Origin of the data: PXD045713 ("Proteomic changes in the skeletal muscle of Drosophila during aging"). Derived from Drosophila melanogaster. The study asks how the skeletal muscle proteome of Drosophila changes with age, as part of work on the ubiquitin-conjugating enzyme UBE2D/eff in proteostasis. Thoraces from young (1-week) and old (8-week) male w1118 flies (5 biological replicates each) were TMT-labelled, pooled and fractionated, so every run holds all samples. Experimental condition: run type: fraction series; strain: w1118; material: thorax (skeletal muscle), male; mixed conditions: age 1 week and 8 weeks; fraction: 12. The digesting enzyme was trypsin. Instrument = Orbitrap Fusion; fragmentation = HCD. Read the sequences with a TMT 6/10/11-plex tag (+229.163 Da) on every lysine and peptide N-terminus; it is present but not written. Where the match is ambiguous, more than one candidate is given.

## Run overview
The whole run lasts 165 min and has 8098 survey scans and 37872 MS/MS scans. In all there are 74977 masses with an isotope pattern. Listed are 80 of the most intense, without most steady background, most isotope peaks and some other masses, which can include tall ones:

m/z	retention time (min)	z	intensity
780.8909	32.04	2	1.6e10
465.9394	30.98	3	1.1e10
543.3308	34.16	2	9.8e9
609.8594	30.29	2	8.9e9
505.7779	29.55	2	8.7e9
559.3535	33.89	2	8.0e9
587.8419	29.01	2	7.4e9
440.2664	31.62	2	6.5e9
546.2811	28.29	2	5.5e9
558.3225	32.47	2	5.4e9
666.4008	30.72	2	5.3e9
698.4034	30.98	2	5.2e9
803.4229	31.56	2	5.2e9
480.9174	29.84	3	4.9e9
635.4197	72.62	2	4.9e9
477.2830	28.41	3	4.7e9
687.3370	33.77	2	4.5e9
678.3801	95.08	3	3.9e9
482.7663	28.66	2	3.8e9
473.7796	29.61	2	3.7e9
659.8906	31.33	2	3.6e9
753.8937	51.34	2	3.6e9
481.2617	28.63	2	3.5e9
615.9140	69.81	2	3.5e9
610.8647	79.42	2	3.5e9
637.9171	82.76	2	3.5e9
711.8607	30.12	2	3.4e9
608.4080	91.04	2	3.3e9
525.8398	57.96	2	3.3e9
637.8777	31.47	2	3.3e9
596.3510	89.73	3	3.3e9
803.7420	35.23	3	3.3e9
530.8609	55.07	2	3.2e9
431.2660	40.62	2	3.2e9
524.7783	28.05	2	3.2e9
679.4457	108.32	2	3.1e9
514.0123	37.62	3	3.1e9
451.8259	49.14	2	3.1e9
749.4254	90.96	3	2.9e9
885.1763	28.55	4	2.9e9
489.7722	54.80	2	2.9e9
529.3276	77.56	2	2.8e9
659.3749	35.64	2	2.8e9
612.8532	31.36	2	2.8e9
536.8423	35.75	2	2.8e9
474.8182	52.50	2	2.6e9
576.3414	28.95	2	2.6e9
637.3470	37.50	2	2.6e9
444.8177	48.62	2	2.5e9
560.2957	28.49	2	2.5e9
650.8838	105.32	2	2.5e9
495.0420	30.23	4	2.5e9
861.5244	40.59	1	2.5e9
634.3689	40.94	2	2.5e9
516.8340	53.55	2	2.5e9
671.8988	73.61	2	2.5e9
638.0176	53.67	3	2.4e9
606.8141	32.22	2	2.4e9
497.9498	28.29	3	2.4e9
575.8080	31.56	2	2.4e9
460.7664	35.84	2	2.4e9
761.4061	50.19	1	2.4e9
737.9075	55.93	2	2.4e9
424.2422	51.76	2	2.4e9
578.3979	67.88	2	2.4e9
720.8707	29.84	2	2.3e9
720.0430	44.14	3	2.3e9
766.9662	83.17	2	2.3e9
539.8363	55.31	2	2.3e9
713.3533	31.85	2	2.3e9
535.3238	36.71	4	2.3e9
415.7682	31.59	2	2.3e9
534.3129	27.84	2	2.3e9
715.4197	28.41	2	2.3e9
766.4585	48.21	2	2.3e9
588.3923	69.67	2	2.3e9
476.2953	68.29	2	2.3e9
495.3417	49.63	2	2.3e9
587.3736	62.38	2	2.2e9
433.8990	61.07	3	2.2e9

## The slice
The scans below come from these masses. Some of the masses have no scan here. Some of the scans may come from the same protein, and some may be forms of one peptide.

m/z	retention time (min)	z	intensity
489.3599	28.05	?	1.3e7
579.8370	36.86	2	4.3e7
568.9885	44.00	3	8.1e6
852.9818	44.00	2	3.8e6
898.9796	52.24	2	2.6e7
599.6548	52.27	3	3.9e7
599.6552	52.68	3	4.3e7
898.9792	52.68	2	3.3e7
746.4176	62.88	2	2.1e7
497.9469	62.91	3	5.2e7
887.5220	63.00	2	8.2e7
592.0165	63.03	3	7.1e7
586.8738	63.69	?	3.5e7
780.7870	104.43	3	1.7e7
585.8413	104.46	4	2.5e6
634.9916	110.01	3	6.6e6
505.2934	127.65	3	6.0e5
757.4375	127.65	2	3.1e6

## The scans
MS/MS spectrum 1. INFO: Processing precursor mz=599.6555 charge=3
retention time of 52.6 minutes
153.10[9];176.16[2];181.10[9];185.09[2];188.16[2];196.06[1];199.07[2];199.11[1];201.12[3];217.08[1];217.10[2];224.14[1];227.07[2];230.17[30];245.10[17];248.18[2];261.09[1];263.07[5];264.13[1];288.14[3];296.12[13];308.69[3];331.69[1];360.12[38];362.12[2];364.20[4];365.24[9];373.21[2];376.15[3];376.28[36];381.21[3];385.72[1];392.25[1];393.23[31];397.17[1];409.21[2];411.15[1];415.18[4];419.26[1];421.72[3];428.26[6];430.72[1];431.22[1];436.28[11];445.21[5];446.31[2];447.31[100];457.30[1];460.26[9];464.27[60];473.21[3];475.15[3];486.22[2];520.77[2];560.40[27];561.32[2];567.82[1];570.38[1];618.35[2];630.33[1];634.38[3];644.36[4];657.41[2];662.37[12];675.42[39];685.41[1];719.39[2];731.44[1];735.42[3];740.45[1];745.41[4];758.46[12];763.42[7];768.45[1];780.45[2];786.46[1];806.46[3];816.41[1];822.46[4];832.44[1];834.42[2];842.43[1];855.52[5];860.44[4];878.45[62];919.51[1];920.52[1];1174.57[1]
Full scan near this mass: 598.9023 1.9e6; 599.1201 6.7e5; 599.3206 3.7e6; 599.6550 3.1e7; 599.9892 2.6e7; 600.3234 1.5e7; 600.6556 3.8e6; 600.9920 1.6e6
Peak identities: 376.28 is y1 +K; 447.31 is y2 +A; 560.40 is y3 +I; 675.42 is y4 +D; 822.46 is y5 +M[Oxidation]; 919.51 is y6 +P; 460.26 is y6++; 393.23 is b1 +Y; 464.27 is b2 +A; 561.32 is b3 +P; 662.37 is b4 +T; 763.42 is b5 +T; 878.45 is b6 +D; 657.41 is y4-H2O; 758.46 is y5-CH4SO; 855.52 is y6-CH4SO; 428.26 is y6-CH4SO++; 644.36 is b4-H2O; 745.41 is b5-H2O; 860.44 is b6-H2O; 365.24 is a1; 436.28 is a2; 634.38 is a4; 735.42 is a5; 181.10 is int. PT-H2O; 199.07 is int. TD-H2O; 199.11 is int. PT; 217.08 is int. TD; 217.10 is int. PM[Oxidation]-CO; 245.10 is int. PM[Oxidation]; 263.07 is int. M[Oxidation]D; 360.12 is int. DPM[Oxidation]; 376.15 is int. M[Oxidation]DI; 415.18 is int. PTTD; 473.21 is int. PM[Oxidation]DI; 475.15 is int. DPM[Oxidation]D; 230.17 is tag ion; 920.52 is y6 isotope
Top candidate: YAPTTDPM[Oxidation]DIAK, probability 99%

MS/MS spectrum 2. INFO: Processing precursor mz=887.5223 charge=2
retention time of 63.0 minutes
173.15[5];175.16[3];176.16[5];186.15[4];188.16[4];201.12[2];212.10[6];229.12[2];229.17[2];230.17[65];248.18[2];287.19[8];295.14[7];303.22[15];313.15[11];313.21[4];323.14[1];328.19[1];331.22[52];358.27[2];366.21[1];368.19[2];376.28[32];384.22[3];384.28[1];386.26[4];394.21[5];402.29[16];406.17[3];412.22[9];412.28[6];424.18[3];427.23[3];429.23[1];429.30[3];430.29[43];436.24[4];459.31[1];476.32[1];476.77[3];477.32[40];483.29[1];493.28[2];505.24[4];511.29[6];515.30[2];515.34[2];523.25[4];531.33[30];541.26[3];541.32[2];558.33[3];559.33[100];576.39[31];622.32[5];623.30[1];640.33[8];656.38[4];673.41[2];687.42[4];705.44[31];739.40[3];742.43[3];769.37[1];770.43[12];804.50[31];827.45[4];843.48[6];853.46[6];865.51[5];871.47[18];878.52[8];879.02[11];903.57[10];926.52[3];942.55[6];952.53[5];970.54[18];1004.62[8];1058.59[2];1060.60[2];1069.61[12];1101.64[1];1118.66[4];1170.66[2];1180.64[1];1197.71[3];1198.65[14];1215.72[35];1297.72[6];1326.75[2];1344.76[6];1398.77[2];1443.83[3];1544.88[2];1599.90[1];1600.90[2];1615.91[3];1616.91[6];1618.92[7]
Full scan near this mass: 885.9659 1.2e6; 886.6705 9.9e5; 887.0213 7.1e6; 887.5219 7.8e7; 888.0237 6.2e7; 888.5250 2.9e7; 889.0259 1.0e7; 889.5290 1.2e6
Peak identities: 376.28 is y1 +K; 477.32 is y2 +T; 576.39 is y3 +V; 705.44 is y4 +E; 804.50 is y5 +V; 903.57 is y6 +V; 1004.62 is y7 +T; 1118.66 is y8 +N; 1215.72 is y9 +P; 1344.76 is y10 +E; 1443.83 is y11 +V; 331.22 is b1 +T; 430.29 is b2 +V; 559.33 is b3 +E; 656.38 is b4 +P; 770.43 is b5 +N; 871.47 is b6 +T; 970.54 is b7 +V; 1069.61 is b8 +V; 1198.65 is b9 +E; 1297.72 is b10 +V; 1398.77 is b11 +T; 358.27 is y1-H2O; 459.31 is y2-H2O; 687.42 is y4-H2O; 1101.64 is y8-NH3; 1197.71 is y9-H2O; 1326.75 is y10-H2O; 412.28 is b2-H2O; 541.32 is b3-H2O; 853.46 is b6-H2O; 952.53 is b7-H2O; 1180.64 is b9-H2O; 303.22 is a1; 402.29 is a2; 531.33 is a3; 742.43 is a5; 843.48 is a6; 942.55 is a7; 1170.66 is a9; 878.52 is p-H2O++; 879.02 is p-NH3++; 201.12 is int. TV; 212.10 is int. PN; 229.12 is int. VE; 295.14 is int. PNT-H2O; 313.15 is int. PNT; 328.19 is int. VVE; 412.22 is int. PNTV; 429.23 is int. TVVE; 511.29 is int. PNTVV; 640.33 is int. PNTVVE; 230.17 is tag ion
Top candidate: TVEPNTVVEVTK, probability 99%

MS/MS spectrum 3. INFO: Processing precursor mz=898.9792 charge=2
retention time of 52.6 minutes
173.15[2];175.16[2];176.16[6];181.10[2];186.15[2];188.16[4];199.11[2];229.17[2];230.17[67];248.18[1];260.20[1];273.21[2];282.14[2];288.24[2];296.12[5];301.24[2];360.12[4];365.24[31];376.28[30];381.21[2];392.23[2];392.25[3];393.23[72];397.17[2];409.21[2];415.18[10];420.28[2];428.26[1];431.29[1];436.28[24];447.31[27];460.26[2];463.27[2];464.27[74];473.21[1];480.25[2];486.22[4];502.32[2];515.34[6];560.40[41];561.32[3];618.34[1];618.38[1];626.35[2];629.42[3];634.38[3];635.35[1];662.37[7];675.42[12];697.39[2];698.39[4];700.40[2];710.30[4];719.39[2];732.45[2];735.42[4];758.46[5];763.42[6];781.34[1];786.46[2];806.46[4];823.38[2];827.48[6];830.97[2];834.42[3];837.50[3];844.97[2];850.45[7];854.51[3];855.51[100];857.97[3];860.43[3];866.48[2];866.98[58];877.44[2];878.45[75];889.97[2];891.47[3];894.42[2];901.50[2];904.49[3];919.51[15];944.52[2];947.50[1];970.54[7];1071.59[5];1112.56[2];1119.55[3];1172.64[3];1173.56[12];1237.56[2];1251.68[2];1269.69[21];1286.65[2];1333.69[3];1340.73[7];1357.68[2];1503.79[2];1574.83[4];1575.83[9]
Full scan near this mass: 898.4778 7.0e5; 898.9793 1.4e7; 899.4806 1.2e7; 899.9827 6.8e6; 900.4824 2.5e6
The same neutral mass as scan 1, in a different charge state and at about the same time. Recurring here: scan 1's b5, b6, y1, y2, y3, y4, y6 and y6++.
Peak identities: 376.28 is y1 +K; 447.31 is y2 +A; 560.40 is y3 +I; 675.42 is y4 +D; 919.51 is y6 +PM[Oxidation]; 460.26 is y6++; 1333.69 is y10; 393.23 is b1 +Y; 464.27 is b2 +A; 561.32 is b3 +P; 662.37 is b4 +T; 763.42 is b5 +T; 878.45 is b6 +D; 1237.56 is b9 +PM[Oxidation]D; 758.46 is y5-CH4SO; 855.51 is y6-CH4SO; 901.50 is y6-H2O; 428.26 is y6-CH4SO++; 970.54 is y7-CH4SO; 1071.59 is y8-CH4SO; 1172.64 is y9-CH4SO; 1269.69 is y10-CH4SO; 1340.73 is y11-CH4SO; 860.43 is b6-H2O; 1173.56 is b9-CH4SO; 1286.65 is b10-CH4SO; 1357.68 is b11-CH4SO; 365.24 is a1; 436.28 is a2; 634.38 is a4; 735.42 is a5; 850.45 is a6; 866.98 is p-CH4SO++; 889.97 is p-H2O++; 181.10 is int. PT-H2O; 199.11 is int. PT; 360.12 is int. DPM[Oxidation]; 415.18 is int. PTTD; 473.21 is int. PM[Oxidation]DI; 230.17 is tag ion
Top candidate: YAPTTDPM[Oxidation]DIAK, probability 98%

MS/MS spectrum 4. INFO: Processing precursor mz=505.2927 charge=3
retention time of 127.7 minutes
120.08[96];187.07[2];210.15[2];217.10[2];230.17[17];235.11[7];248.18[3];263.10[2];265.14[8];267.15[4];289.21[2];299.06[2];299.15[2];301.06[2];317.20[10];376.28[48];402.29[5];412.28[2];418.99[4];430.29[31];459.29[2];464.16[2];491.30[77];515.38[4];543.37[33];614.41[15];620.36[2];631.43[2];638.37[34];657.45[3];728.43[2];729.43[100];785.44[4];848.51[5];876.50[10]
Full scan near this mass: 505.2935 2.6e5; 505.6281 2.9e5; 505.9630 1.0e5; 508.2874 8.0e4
Peak identities: 376.28 is y1 +K; 491.30 is y2 +D; 638.37 is y3 +F; 785.44 is y4 +F; 317.20 is b1 +S; 430.29 is b2 +L; 543.37 is b3 +L; 614.41 is b4 +A; 729.43 is b5 +D; 876.50 is b6 +F; 620.36 is y3-H2O; 412.28 is b2-H2O; 289.21 is a1; 402.29 is a2; 515.38 is a3; 848.51 is a6; 187.07 is int. AD; 235.11 is int. DF-CO; 263.10 is int. DF; 120.08 is immonium F; 230.17 is tag ion
Top candidate: SLLADFFDK, probability 99%

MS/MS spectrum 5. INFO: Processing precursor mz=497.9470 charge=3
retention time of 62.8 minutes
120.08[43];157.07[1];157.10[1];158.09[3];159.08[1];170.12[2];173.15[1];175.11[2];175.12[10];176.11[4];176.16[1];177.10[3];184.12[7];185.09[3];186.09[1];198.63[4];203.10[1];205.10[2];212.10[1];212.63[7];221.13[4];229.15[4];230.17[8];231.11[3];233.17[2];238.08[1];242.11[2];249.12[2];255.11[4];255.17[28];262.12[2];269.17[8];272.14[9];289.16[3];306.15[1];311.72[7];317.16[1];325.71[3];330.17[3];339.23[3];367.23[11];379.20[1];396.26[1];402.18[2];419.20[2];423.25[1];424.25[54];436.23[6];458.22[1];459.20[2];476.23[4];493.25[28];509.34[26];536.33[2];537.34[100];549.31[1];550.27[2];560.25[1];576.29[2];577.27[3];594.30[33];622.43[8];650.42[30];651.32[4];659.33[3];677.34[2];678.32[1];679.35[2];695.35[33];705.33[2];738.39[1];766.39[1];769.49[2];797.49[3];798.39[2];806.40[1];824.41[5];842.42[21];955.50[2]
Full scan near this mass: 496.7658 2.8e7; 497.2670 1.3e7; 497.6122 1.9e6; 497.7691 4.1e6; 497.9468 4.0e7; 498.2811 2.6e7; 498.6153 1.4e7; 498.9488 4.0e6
Peak identities: 175.12 is y1 +R; 289.16 is y2 +N; 436.23 is y3 +F; 493.25 is y4 +G; 594.30 is y5 +T; 695.35 is y6 +T; 842.42 is y7 +F; 955.50 is y8 +I; 367.23 is b1 +H; 184.12 is b1++; 424.25 is b2 +G; 212.63 is b2++; 537.34 is b3 +L; 269.17 is b3++; 650.42 is b4 +I; 325.71 is b4++; 797.49 is b5 +F; 158.09 is y1-NH3; 272.14 is y2-NH3; 419.20 is y3-NH3; 476.23 is y4-NH3; 576.29 is y5-H2O; 577.27 is y5-NH3; 677.34 is y6-H2O; 678.32 is y6-NH3; 824.41 is y7-H2O; 339.23 is a1; 396.26 is a2; 509.34 is a3; 622.43 is a4; 769.49 is a5; 159.08 is int. TG; 175.11 is int. TT-CO; 177.10 is int. GF-CO; 185.09 is int. TT-H2O; 203.10 is int. TT; 205.10 is int. GF; 221.13 is int. FT-CO; 231.11 is int. FT-H2O; 249.12 is int. FT; 262.12 is int. FN; 306.15 is int. TGF; 120.08 is immonium F; 230.17 is tag ion
Top candidate: HGLIFTTGFNR, probability 99%

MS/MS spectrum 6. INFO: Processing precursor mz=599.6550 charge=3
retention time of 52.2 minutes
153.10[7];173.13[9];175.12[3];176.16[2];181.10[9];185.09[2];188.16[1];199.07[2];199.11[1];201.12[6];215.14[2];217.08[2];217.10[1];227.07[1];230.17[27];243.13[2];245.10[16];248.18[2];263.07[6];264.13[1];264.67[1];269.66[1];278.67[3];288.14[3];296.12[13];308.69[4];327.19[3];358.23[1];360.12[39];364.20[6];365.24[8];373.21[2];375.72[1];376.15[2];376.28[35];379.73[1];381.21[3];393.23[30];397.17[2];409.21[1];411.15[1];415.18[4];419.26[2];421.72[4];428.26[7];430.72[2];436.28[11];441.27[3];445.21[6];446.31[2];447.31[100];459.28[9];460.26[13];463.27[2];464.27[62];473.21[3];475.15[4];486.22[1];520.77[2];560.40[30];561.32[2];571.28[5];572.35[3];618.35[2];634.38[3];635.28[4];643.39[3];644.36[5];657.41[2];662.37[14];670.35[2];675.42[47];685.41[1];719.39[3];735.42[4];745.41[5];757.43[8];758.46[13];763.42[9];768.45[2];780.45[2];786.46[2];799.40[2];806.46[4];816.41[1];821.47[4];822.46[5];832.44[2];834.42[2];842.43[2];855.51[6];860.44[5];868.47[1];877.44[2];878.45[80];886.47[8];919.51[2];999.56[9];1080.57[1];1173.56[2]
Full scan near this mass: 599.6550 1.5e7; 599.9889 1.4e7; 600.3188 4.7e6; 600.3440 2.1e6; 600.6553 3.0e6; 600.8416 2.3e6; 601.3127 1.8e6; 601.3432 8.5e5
Same neutral mass as scan 3, at another charge and at about the same time. Shared peaks include scan 3's b5, b6, y1, y2, y3, y4, y6 and y6++.
Peak identities: 376.28 is y1 +K; 447.31 is y2 +A; 560.40 is y3 +I; 675.42 is y4 +D; 822.46 is y5 +M[Oxidation]; 919.51 is y6 +P; 460.26 is y6++; 393.23 is b1 +Y; 464.27 is b2 +A; 561.32 is b3 +P; 662.37 is b4 +T; 763.42 is b5 +T; 878.45 is b6 +D; 657.41 is y4-H2O; 758.46 is y5-CH4SO; 855.51 is y6-CH4SO; 428.26 is y6-CH4SO++; 644.36 is b4-H2O; 745.41 is b5-H2O; 860.44 is b6-H2O; 1173.56 is b9-CH4SO; 365.24 is a1; 436.28 is a2; 634.38 is a4; 735.42 is a5; 181.10 is int. PT-H2O; 199.07 is int. TD-H2O; 199.11 is int. PT; 217.08 is int. TD; 217.10 is int. PM[Oxidation]-CO; 245.10 is int. PM[Oxidation]; 263.07 is int. M[Oxidation]D; 360.12 is int. DPM[Oxidation]; 376.15 is int. M[Oxidation]DI; 415.18 is int. PTTD; 473.21 is int. PM[Oxidation]DI; 475.15 is int. DPM[Oxidation]D; 230.17 is tag ion
Top candidate: YAPTTDPM[Oxidation]DIAK, probability 99%

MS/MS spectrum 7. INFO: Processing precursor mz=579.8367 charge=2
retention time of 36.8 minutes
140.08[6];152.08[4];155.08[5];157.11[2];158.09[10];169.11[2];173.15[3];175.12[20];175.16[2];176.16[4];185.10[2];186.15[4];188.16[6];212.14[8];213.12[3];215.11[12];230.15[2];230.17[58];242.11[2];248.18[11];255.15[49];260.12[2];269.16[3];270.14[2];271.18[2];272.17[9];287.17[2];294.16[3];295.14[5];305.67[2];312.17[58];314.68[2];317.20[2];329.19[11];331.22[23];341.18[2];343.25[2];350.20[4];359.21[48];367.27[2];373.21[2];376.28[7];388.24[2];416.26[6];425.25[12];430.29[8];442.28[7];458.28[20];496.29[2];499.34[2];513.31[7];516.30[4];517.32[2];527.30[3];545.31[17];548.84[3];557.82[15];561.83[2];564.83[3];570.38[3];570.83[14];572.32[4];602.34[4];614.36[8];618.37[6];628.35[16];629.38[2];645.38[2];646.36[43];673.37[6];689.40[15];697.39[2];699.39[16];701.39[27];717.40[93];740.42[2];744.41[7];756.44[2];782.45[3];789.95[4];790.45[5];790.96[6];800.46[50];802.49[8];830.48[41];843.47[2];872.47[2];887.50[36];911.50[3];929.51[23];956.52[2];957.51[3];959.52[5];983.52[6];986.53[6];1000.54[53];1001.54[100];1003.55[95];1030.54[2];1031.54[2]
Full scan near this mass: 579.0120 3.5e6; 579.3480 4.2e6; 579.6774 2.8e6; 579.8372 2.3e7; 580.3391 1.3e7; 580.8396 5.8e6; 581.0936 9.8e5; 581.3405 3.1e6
Peak identities: 175.12 is y1 +R; 272.17 is y2 +P; 329.19 is y3 +G; 442.28 is y4 +L; 513.31 is y5 +A; 614.36 is y6 +T; 701.39 is y7 +S; 800.46 is y8 +V; 359.21 is b1 +E; 458.28 is b2 +V; 545.31 is b3 +S; 646.36 is b4 +T; 717.40 is b5 +A; 830.48 is b6 +L; 887.50 is b7 +G; 157.11 is y1-H2O; 158.09 is y1-NH3; 255.15 is y2-NH3; 312.17 is y3-NH3; 425.25 is y4-NH3; 496.29 is y5-NH3; 782.45 is y8-H2O; 527.30 is b3-H2O; 628.35 is b4-H2O; 699.39 is b5-H2O; 331.22 is a1; 430.29 is a2; 517.32 is a3; 618.37 is a4; 689.40 is a5; 802.49 is a6; 570.83 is p-H2O++; 155.08 is int. GP; 242.11 is int. STA-H2O; 260.12 is int. STA; 373.21 is int. STAL; 230.17 is tag ion
Top candidate: EVSTALGPR, probability 99%

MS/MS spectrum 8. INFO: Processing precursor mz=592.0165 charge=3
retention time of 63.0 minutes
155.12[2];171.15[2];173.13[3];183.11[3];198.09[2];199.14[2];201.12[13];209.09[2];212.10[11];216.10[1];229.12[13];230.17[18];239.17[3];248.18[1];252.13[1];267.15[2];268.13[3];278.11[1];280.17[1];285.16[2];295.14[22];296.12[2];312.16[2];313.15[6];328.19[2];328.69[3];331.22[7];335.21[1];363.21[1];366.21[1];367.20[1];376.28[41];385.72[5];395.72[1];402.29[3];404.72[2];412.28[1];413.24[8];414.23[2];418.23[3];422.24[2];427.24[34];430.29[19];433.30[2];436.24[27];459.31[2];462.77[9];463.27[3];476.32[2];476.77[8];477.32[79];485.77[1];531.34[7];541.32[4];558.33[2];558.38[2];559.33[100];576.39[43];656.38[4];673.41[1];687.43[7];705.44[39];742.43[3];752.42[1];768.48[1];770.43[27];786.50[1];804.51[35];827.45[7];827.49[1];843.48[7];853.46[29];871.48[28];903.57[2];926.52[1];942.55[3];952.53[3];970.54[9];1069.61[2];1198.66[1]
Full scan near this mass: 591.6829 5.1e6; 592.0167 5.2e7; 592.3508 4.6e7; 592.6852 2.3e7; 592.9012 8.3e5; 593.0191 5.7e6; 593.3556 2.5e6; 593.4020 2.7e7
Same neutral mass as scan 2, in a different charge state and at about the same time. Recurring here: that scan's b8, b9, y1, y2, y3, y4, y5 and y6.
Peak identities: 376.28 is y1 +K; 477.32 is y2 +T; 239.17 is y2++; 576.39 is y3 +V; 705.44 is y4 +E; 804.51 is y5 +V; 903.57 is y6 +V; 331.22 is b1 +T; 430.29 is b2 +V; 559.33 is b3 +E; 656.38 is b4 +P; 770.43 is b5 +N; 871.48 is b6 +T; 970.54 is b7 +V; 1069.61 is b8 +V; 1198.66 is b9 +E; 459.31 is y2-H2O; 558.38 is y3-H2O; 687.43 is y4-H2O; 786.50 is y5-H2O; 412.28 is b2-H2O; 541.32 is b3-H2O; 752.42 is b5-H2O; 853.46 is b6-H2O; 952.53 is b7-H2O; 402.29 is a2; 531.34 is a3; 742.43 is a5; 843.48 is a6; 942.55 is a7; 171.15 is int. VV-CO; 173.13 is int. TV-CO; 183.11 is int. TV-H2O; 198.09 is int. NT-H2O; 199.14 is int. VV; 201.12 is int. TV; 212.10 is int. PN; 216.10 is int. NT; 229.12 is int. VE; 295.14 is int. PNT-H2O; 313.15 is int. PNT; 328.19 is int. VVE; 230.17 is tag ion
Top candidate: TVEPNTVVEVTK, probability 99%

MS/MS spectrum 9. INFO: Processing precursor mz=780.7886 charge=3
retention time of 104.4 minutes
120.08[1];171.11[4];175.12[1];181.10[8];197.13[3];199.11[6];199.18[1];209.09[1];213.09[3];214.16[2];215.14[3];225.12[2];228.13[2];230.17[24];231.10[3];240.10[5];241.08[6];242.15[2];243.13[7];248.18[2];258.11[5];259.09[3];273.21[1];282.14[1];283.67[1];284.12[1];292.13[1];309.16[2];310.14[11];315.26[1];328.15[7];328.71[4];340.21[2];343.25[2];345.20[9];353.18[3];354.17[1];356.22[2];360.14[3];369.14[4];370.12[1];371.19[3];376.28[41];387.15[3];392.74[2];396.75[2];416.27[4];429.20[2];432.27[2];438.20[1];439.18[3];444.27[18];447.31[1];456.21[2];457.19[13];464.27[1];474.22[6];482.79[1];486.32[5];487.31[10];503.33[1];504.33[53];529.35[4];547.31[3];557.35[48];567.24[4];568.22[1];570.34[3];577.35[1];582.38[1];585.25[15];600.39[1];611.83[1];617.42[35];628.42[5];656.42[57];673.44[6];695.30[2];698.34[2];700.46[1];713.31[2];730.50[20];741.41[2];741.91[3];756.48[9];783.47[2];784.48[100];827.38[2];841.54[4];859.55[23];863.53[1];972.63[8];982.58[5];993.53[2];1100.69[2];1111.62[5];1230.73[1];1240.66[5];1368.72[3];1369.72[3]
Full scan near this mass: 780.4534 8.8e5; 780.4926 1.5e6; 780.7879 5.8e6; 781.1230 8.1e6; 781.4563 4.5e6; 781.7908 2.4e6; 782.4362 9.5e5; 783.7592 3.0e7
Peak identities: 376.28 is y1 +K; 504.33 is y2 +Q; 617.42 is y3 +L; 730.50 is y4 +L; 859.55 is y5 +E; 972.63 is y6 +I; 1100.69 is y7 +Q; 345.20 is b1 +D; 444.27 is b2 +V; 557.35 is b3 +L; 656.42 is b4 +V; 784.48 is b5 +Q; 982.58 is b7 +PT; 1111.62 is b8 +E; 1240.66 is b9 +E; 1368.72 is b10 +Q; 486.32 is y2-H2O; 487.31 is y2-NH3; 600.39 is y3-NH3; 841.54 is y5-H2O; 416.27 is a2; 529.35 is a3; 628.42 is a4; 756.48 is a5; 171.11 is int. PT-CO; 181.10 is int. PT-H2O; 199.11 is int. PT; 213.09 is int. TE-H2O; 214.16 is int. QI-CO; 215.14 is int. IE-CO; 225.12 is int. IE-H2O; 228.13 is int. VQ; 231.10 is int. TE; 240.10 is int. EQ-H2O; 241.08 is int. EE-H2O; 242.15 is int. QI; 243.13 is int. IE; 258.11 is int. EQ; 259.09 is int. EE; 310.14 is int. PTE-H2O; 328.15 is int. PTE; 353.18 is int. EQI-H2O; 356.22 is int. IEL; 360.14 is int. TEE; 369.14 is int. EEQ-H2O; 371.19 is int. EQI; 387.15 is int. EEQ; 456.21 is int. QPTE; 457.19 is int. PTEE; 585.25 is int. PTEEQ; 698.34 is int. PTEEQI; 230.17 is tag ion; 1369.72 is b10 isotope
Top candidate: DVLVQPTEEQIELLQK, probability 99%

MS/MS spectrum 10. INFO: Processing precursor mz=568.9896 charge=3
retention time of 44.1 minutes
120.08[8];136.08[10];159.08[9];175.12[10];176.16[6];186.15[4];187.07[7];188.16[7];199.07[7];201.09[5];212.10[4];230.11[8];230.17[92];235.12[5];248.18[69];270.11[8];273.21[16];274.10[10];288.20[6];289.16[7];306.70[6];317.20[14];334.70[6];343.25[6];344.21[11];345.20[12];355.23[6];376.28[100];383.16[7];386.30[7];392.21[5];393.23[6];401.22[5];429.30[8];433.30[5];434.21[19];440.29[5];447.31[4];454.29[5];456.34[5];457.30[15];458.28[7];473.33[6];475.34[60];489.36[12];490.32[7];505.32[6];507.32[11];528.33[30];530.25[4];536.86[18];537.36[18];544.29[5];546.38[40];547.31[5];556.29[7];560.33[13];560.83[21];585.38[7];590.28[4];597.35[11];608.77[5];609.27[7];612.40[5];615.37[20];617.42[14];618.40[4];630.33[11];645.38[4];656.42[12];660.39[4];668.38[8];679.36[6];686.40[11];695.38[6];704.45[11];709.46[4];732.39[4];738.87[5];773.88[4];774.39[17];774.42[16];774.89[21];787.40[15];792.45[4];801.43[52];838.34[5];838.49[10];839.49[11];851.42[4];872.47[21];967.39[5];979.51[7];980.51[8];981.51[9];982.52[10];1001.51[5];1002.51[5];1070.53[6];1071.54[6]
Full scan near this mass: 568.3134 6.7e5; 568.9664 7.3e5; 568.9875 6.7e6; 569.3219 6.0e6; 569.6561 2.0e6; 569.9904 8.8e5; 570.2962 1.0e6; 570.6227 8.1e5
Peak identities: 376.28 is y1 +K; 475.34 is y2 +V; 546.38 is y3 +A; 617.42 is y4 +A; 704.45 is y5 +S; 344.21 is b1 +N; 457.30 is b2 +L; 528.33 is b3 +A; 615.37 is b4 +S; 686.40 is b5 +A; 801.43 is b6 +D; 872.47 is b7 +A; 1001.51 is b8 +E; 597.35 is b4-H2O; 1070.53 is b9-H2O; 429.30 is a2; 212.10 is int. ASA-H2O; 230.11 is int. ASA; 274.10 is int. SAD; 230.17 is tag ion; 1002.51 is b8 isotope; 1071.54 is b9-H2O isotope
Top candidate: NLASADAESAAVK, probability 99%

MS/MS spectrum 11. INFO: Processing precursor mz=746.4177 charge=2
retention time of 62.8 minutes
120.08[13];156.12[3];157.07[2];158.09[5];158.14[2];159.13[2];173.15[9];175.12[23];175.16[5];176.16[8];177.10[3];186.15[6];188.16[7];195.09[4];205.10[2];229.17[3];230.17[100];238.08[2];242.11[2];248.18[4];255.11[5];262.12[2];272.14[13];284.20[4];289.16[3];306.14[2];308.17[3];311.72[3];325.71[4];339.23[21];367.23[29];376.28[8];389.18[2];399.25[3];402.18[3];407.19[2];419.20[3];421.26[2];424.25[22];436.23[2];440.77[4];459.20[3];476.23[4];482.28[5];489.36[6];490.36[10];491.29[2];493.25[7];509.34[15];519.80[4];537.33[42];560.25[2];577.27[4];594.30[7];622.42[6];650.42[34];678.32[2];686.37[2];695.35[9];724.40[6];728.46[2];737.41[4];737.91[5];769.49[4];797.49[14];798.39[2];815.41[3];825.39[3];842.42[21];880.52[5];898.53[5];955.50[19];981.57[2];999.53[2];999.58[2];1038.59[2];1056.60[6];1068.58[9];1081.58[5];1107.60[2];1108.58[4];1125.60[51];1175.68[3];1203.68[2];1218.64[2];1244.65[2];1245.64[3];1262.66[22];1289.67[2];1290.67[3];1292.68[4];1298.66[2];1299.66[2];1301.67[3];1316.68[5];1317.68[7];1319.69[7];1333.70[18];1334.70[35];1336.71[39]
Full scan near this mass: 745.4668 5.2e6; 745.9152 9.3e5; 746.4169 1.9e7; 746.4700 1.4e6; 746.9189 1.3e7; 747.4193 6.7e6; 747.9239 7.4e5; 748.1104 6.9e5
The same neutral mass as scan 5, in a different charge state and at about the same time. Recurring here: scan 5's y1, y2, y3, y4, y5, y6, y7 and y8.
Peak identities: 175.12 is y1 +R; 289.16 is y2 +N; 436.23 is y3 +F; 493.25 is y4 +G; 594.30 is y5 +T; 695.35 is y6 +T; 842.42 is y7 +F; 955.50 is y8 +I; 1068.58 is y9 +L; 1125.60 is y10 +G; 367.23 is b1 +H; 424.25 is b2 +G; 537.33 is b3 +L; 650.42 is b4 +I; 797.49 is b5 +F; 399.25 is b5++; 898.53 is b6 +T; 999.58 is b7 +T; 1056.60 is b8 +G; 1203.68 is b9 +F; 158.09 is y1-NH3; 272.14 is y2-NH3; 419.20 is y3-NH3; 476.23 is y4-NH3; 577.27 is y5-NH3; 678.32 is y6-NH3; 825.39 is y7-NH3; 1107.60 is y10-H2O; 1108.58 is y10-NH3; 880.52 is b6-H2O; 440.77 is b6-H2O++; 981.57 is b7-H2O; 491.29 is b7-H2O++; 1038.59 is b8-H2O; 519.80 is b8-H2O++; 339.23 is a1; 509.34 is a3; 622.42 is a4; 769.49 is a5; 1175.68 is a9; 737.41 is p-H2O++; 737.91 is p-NH3++; 177.10 is int. GF-CO; 205.10 is int. GF; 262.12 is int. FN; 284.20 is int. GLI; 306.14 is int. TGF; 407.19 is int. FTTG; 120.08 is immonium F; 230.17 is tag ion
Top candidate: HGLIFTTGFNR, probability 99%

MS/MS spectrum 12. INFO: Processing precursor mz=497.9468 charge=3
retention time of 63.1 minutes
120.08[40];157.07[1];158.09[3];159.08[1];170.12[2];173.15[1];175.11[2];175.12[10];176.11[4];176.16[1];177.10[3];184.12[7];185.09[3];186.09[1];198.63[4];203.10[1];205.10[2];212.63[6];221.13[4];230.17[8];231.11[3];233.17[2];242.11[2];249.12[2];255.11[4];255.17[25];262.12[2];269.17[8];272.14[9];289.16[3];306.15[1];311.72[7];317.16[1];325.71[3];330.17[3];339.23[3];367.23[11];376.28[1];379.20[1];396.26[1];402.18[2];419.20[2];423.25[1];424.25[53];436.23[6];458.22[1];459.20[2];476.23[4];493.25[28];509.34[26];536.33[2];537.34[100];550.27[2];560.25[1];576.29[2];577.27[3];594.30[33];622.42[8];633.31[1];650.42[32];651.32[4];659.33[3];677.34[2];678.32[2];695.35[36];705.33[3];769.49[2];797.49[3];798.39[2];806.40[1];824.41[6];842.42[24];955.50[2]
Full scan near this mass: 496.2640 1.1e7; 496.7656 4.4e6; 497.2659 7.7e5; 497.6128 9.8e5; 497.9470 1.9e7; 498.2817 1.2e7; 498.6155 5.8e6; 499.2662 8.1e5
Same precursor as scan 5 and at about the same time. Recurring here: scan 5's y1, y2, y3, y4, y5, y6, y7 and y8.
Peak identities: 175.12 is y1 +R; 289.16 is y2 +N; 436.23 is y3 +F; 493.25 is y4 +G; 594.30 is y5 +T; 695.35 is y6 +T; 842.42 is y7 +F; 955.50 is y8 +I; 367.23 is b1 +H; 184.12 is b1++; 424.25 is b2 +G; 212.63 is b2++; 537.34 is b3 +L; 269.17 is b3++; 650.42 is b4 +I; 325.71 is b4++; 797.49 is b5 +F; 158.09 is y1-NH3; 272.14 is y2-NH3; 419.20 is y3-NH3; 476.23 is y4-NH3; 576.29 is y5-H2O; 577.27 is y5-NH3; 677.34 is y6-H2O; 678.32 is y6-NH3; 824.41 is y7-H2O; 339.23 is a1; 396.26 is a2; 509.34 is a3; 622.42 is a4; 769.49 is a5; 159.08 is int. TG; 175.11 is int. TT-CO; 177.10 is int. GF-CO; 185.09 is int. TT-H2O; 203.10 is int. TT; 205.10 is int. GF; 221.13 is int. FT-CO; 231.11 is int. FT-H2O; 249.12 is int. FT; 262.12 is int. FN; 306.15 is int. TGF; 120.08 is immonium F; 230.17 is tag ion
Top candidate: HGLIFTTGFNR, probability 99%

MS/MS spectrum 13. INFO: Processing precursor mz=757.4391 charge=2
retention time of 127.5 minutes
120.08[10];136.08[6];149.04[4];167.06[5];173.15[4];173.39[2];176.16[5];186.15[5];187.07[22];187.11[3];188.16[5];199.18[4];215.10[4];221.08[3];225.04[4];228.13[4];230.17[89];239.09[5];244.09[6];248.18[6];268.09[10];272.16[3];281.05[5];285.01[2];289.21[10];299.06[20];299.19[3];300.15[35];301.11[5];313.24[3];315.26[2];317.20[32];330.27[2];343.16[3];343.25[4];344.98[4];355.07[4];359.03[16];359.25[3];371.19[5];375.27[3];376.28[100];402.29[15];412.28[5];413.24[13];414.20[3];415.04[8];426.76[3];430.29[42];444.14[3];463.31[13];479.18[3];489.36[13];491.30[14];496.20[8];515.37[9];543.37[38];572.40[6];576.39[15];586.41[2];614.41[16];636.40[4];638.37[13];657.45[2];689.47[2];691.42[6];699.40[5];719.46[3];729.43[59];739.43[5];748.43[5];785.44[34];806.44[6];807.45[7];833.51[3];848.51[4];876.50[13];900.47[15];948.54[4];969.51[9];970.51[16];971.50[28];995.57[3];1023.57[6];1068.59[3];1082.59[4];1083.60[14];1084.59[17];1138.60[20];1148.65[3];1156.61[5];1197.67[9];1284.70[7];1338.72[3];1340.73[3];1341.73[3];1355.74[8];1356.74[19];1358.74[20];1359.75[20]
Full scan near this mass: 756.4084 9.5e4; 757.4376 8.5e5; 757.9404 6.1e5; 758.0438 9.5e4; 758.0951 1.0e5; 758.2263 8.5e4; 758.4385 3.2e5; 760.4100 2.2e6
Same neutral mass as scan 4, in a different charge state and at about the same time. Shared peaks include that scan's b3, b4, b5, b6, y1, y2, y3 and y4.
Peak identities: 376.28 is y1 +K; 491.30 is y2 +D; 638.37 is y3 +F; 785.44 is y4 +F; 900.47 is y5 +D; 971.50 is y6 +A; 1084.59 is y7 +L; 1197.67 is y8 +L; 317.20 is b1 +S; 430.29 is b2 +L; 543.37 is b3 +L; 614.41 is b4 +A; 729.43 is b5 +D; 876.50 is b6 +F; 1023.57 is b7 +F; 1138.60 is b8 +D; 359.25 is y1-NH3; 412.28 is b2-H2O; 289.21 is a1; 402.29 is a2; 515.37 is a3; 586.41 is a4; 848.51 is a6; 995.57 is a7; 748.43 is p-H2O++; 187.07 is int. AD; 300.15 is int. LAD; 413.24 is int. LLAD; 120.08 is immonium F; 230.17 is tag ion
Top candidate: SLLADFFDK, probability 99%

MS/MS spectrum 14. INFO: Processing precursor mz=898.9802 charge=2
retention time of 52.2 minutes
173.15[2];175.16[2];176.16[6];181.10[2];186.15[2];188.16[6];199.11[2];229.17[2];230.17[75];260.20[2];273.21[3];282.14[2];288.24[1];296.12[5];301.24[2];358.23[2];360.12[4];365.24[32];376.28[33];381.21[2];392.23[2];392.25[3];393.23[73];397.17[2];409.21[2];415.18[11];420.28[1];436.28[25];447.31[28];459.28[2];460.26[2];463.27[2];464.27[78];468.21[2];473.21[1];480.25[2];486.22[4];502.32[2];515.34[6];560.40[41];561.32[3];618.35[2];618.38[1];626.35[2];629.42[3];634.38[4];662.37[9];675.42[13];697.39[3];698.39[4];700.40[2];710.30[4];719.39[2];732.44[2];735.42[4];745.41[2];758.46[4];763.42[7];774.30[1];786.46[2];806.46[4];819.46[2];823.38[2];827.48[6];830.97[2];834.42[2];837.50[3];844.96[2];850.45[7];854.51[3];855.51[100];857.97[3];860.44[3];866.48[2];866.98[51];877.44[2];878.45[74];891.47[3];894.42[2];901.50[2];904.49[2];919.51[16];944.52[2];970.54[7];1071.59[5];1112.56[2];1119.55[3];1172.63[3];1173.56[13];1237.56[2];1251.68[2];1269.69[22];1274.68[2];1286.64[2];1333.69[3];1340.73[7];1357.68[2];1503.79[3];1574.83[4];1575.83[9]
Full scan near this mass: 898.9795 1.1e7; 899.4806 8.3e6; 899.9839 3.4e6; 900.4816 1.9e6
The same neutral mass as scan 1, in a different charge state and at about the same time. The peaks in common include that scan's b5, b6, y1, y2, y3, y4, y6 and y6++.
Peak identities: 376.28 is y1 +K; 447.31 is y2 +A; 560.40 is y3 +I; 675.42 is y4 +D; 919.51 is y6 +PM[Oxidation]; 460.26 is y6++; 1333.69 is y10; 393.23 is b1 +Y; 464.27 is b2 +A; 561.32 is b3 +P; 662.37 is b4 +T; 763.42 is b5 +T; 878.45 is b6 +D; 1237.56 is b9 +PM[Oxidation]D; 758.46 is y5-CH4SO; 855.51 is y6-CH4SO; 901.50 is y6-H2O; 970.54 is y7-CH4SO; 1071.59 is y8-CH4SO; 1172.63 is y9-CH4SO; 1269.69 is y10-CH4SO; 1340.73 is y11-CH4SO; 745.41 is b5-H2O; 860.44 is b6-H2O; 1173.56 is b9-CH4SO; 1286.64 is b10-CH4SO; 1357.68 is b11-CH4SO; 365.24 is a1; 436.28 is a2; 634.38 is a4; 735.42 is a5; 850.45 is a6; 866.98 is p-CH4SO++; 181.10 is int. PT-H2O; 199.11 is int. PT; 360.12 is int. DPM[Oxidation]; 415.18 is int. PTTD; 473.21 is int. PM[Oxidation]DI; 230.17 is tag ion
Top candidate: YAPTTDPM[Oxidation]DIAK, probability 98%

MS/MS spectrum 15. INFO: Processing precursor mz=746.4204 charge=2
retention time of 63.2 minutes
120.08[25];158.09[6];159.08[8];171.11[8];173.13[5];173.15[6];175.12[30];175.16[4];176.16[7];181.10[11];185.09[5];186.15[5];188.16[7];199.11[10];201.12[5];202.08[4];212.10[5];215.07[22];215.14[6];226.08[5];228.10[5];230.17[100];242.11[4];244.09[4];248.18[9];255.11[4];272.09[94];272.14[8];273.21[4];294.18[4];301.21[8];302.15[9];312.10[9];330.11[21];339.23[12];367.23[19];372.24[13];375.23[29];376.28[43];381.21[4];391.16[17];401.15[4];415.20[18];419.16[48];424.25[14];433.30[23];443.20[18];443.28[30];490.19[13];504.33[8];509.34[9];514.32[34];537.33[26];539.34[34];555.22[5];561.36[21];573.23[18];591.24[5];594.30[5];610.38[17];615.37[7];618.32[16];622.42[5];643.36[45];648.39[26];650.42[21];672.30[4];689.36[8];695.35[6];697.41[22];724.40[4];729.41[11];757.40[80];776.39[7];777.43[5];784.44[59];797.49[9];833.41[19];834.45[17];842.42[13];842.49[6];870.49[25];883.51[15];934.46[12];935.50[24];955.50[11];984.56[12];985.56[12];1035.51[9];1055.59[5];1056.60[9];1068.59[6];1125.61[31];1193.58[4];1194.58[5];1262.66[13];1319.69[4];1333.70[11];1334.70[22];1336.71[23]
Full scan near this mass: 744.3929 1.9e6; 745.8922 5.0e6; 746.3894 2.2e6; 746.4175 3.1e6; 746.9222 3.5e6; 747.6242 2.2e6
Same precursor as scan 11 and at about the same time. Recurring here: that scan's b8, y1, y5, y6, y7, y8, y9 and y10.
Peak identities: 175.12 is y1 +R; 594.30 is y5; 695.35 is y6 +T; 842.42 is y7 +F; 955.50 is y8 +I; 1068.59 is y9 +L; 1125.61 is y10 +G; 367.23 is b1 +H; 424.25 is b2 +G; 537.33 is b3 +L; 650.42 is b4 +I; 797.49 is b5 +F; 1056.60 is b8 +TTG; 158.09 is y1-NH3; 272.14 is y2-NH3; 339.23 is a1; 509.34 is a3; 622.42 is a4; 120.08 is immonium F; 230.17 is tag ion
Top candidate: HGLIFTTGFNR, probability 99%

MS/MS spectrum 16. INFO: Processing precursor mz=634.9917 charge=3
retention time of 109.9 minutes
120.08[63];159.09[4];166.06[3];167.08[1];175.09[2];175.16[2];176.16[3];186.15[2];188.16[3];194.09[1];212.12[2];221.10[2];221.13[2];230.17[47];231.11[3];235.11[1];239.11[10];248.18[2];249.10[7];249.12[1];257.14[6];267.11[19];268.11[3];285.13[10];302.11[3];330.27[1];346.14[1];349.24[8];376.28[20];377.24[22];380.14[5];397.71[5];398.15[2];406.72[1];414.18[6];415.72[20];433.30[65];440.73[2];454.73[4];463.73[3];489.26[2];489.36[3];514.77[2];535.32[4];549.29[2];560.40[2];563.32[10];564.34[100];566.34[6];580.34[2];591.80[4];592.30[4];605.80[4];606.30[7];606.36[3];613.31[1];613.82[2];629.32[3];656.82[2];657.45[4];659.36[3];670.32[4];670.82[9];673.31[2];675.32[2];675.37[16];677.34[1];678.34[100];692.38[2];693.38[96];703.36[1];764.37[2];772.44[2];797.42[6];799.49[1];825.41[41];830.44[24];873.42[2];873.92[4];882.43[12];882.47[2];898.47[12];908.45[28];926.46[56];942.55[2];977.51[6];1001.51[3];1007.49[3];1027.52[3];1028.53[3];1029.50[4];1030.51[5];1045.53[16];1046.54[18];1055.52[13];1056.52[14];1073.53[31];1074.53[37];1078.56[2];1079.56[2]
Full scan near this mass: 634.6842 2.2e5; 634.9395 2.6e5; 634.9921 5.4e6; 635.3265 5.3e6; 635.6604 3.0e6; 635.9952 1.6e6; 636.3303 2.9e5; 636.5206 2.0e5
Peak identities: 376.28 is y1 +K; 433.30 is y2 +G; 564.34 is y3 +M; 693.38 is y4 +E; 830.44 is y5 +H; 415.72 is y5++; 977.51 is y6 +F; 489.26 is y6++; 1078.56 is y7 +T; 613.31 is y8++ +F; 377.24 is b1 +F; 563.32 is b2 +W; 678.34 is b3 +D; 825.41 is b4 +F; 926.46 is b5 +T; 1073.53 is b6 +F; 605.80 is b7++ +H; 670.32 is b8++ +E; 675.37 is y4-H2O; 406.72 is y5-H2O++; 908.45 is b5-H2O; 1055.52 is b6-H2O; 349.24 is a1; 535.32 is a2; 797.42 is a4; 898.47 is a5; 1045.53 is a6; 629.32 is p-NH3+++; 221.13 is int. FT-CO; 231.11 is int. FT-H2O; 239.11 is int. HE-CO; 249.10 is int. HE-H2O; 249.12 is int. FT; 257.14 is int. FH-CO; 267.11 is int. HE; 285.13 is int. FH; 302.11 is int. WD; 380.14 is int. HEM-H2O; 398.15 is int. HEM; 414.18 is int. FHE; 120.08 is immonium F; 159.09 is immonium W; 230.17 is tag ion; 613.82 is y8++ isotope; 1046.54 is a6 isotope; 1056.52 is b6-H2O isotope; 1074.53 is b6 isotope; 1079.56 is y7 isotope
Top candidate: FWDFTFHEMGK, probability 99%

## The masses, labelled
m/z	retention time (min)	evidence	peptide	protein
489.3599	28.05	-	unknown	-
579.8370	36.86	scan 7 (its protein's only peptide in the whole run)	EVSTALGPR	faf (rests on one peptide)
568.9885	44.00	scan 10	NLASADAESAAVK	RE46682p (Q6NPA2)
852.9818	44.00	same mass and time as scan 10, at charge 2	NLASADAESAAVK	RE46682p (Q6NPA2)
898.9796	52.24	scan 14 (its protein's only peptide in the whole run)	YAPTTDPM[Oxidation]DIAK	Glutathione peroxidase (Q86NS7) (rests on one peptide)
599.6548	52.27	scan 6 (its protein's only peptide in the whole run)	YAPTTDPM[Oxidation]DIAK	Glutathione peroxidase (Q86NS7) (rests on one peptide)
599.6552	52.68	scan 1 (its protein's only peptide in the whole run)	YAPTTDPM[Oxidation]DIAK	Glutathione peroxidase (Q86NS7) (rests on one peptide)
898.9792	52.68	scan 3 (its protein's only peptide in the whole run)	YAPTTDPM[Oxidation]DIAK	Glutathione peroxidase (Q86NS7) (rests on one peptide)
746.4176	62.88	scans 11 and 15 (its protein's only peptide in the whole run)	HGLIFTTGFNR	coro (rests on one peptide)
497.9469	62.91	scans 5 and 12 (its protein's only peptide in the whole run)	HGLIFTTGFNR	coro (rests on one peptide)
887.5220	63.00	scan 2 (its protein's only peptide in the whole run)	TVEPNTVVEVTK	Roe1 (rests on one peptide)
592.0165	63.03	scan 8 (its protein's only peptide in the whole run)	TVEPNTVVEVTK	Roe1 (rests on one peptide)
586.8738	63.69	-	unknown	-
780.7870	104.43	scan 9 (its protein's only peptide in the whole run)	DVLVQPTEEQIELLQK	Gtpbp1 (rests on one peptide)
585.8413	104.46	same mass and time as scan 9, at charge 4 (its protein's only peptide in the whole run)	DVLVQPTEEQIELLQK	Gtpbp1 (rests on one peptide)
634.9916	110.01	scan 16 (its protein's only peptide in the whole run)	FWDFTFHEMGK	RE24765p (Q9VKS5) (rests on one peptide)
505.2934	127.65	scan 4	SLLADFFDK	RE46682p (Q6NPA2)
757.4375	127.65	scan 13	SLLADFFDK	RE46682p (Q6NPA2)

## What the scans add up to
- Scans 4, 10 and 13: 2 peptides of RE46682p (CG15890, Q6NPA2). These scans cover residues 298-306 and 516-528 of its 599 residues.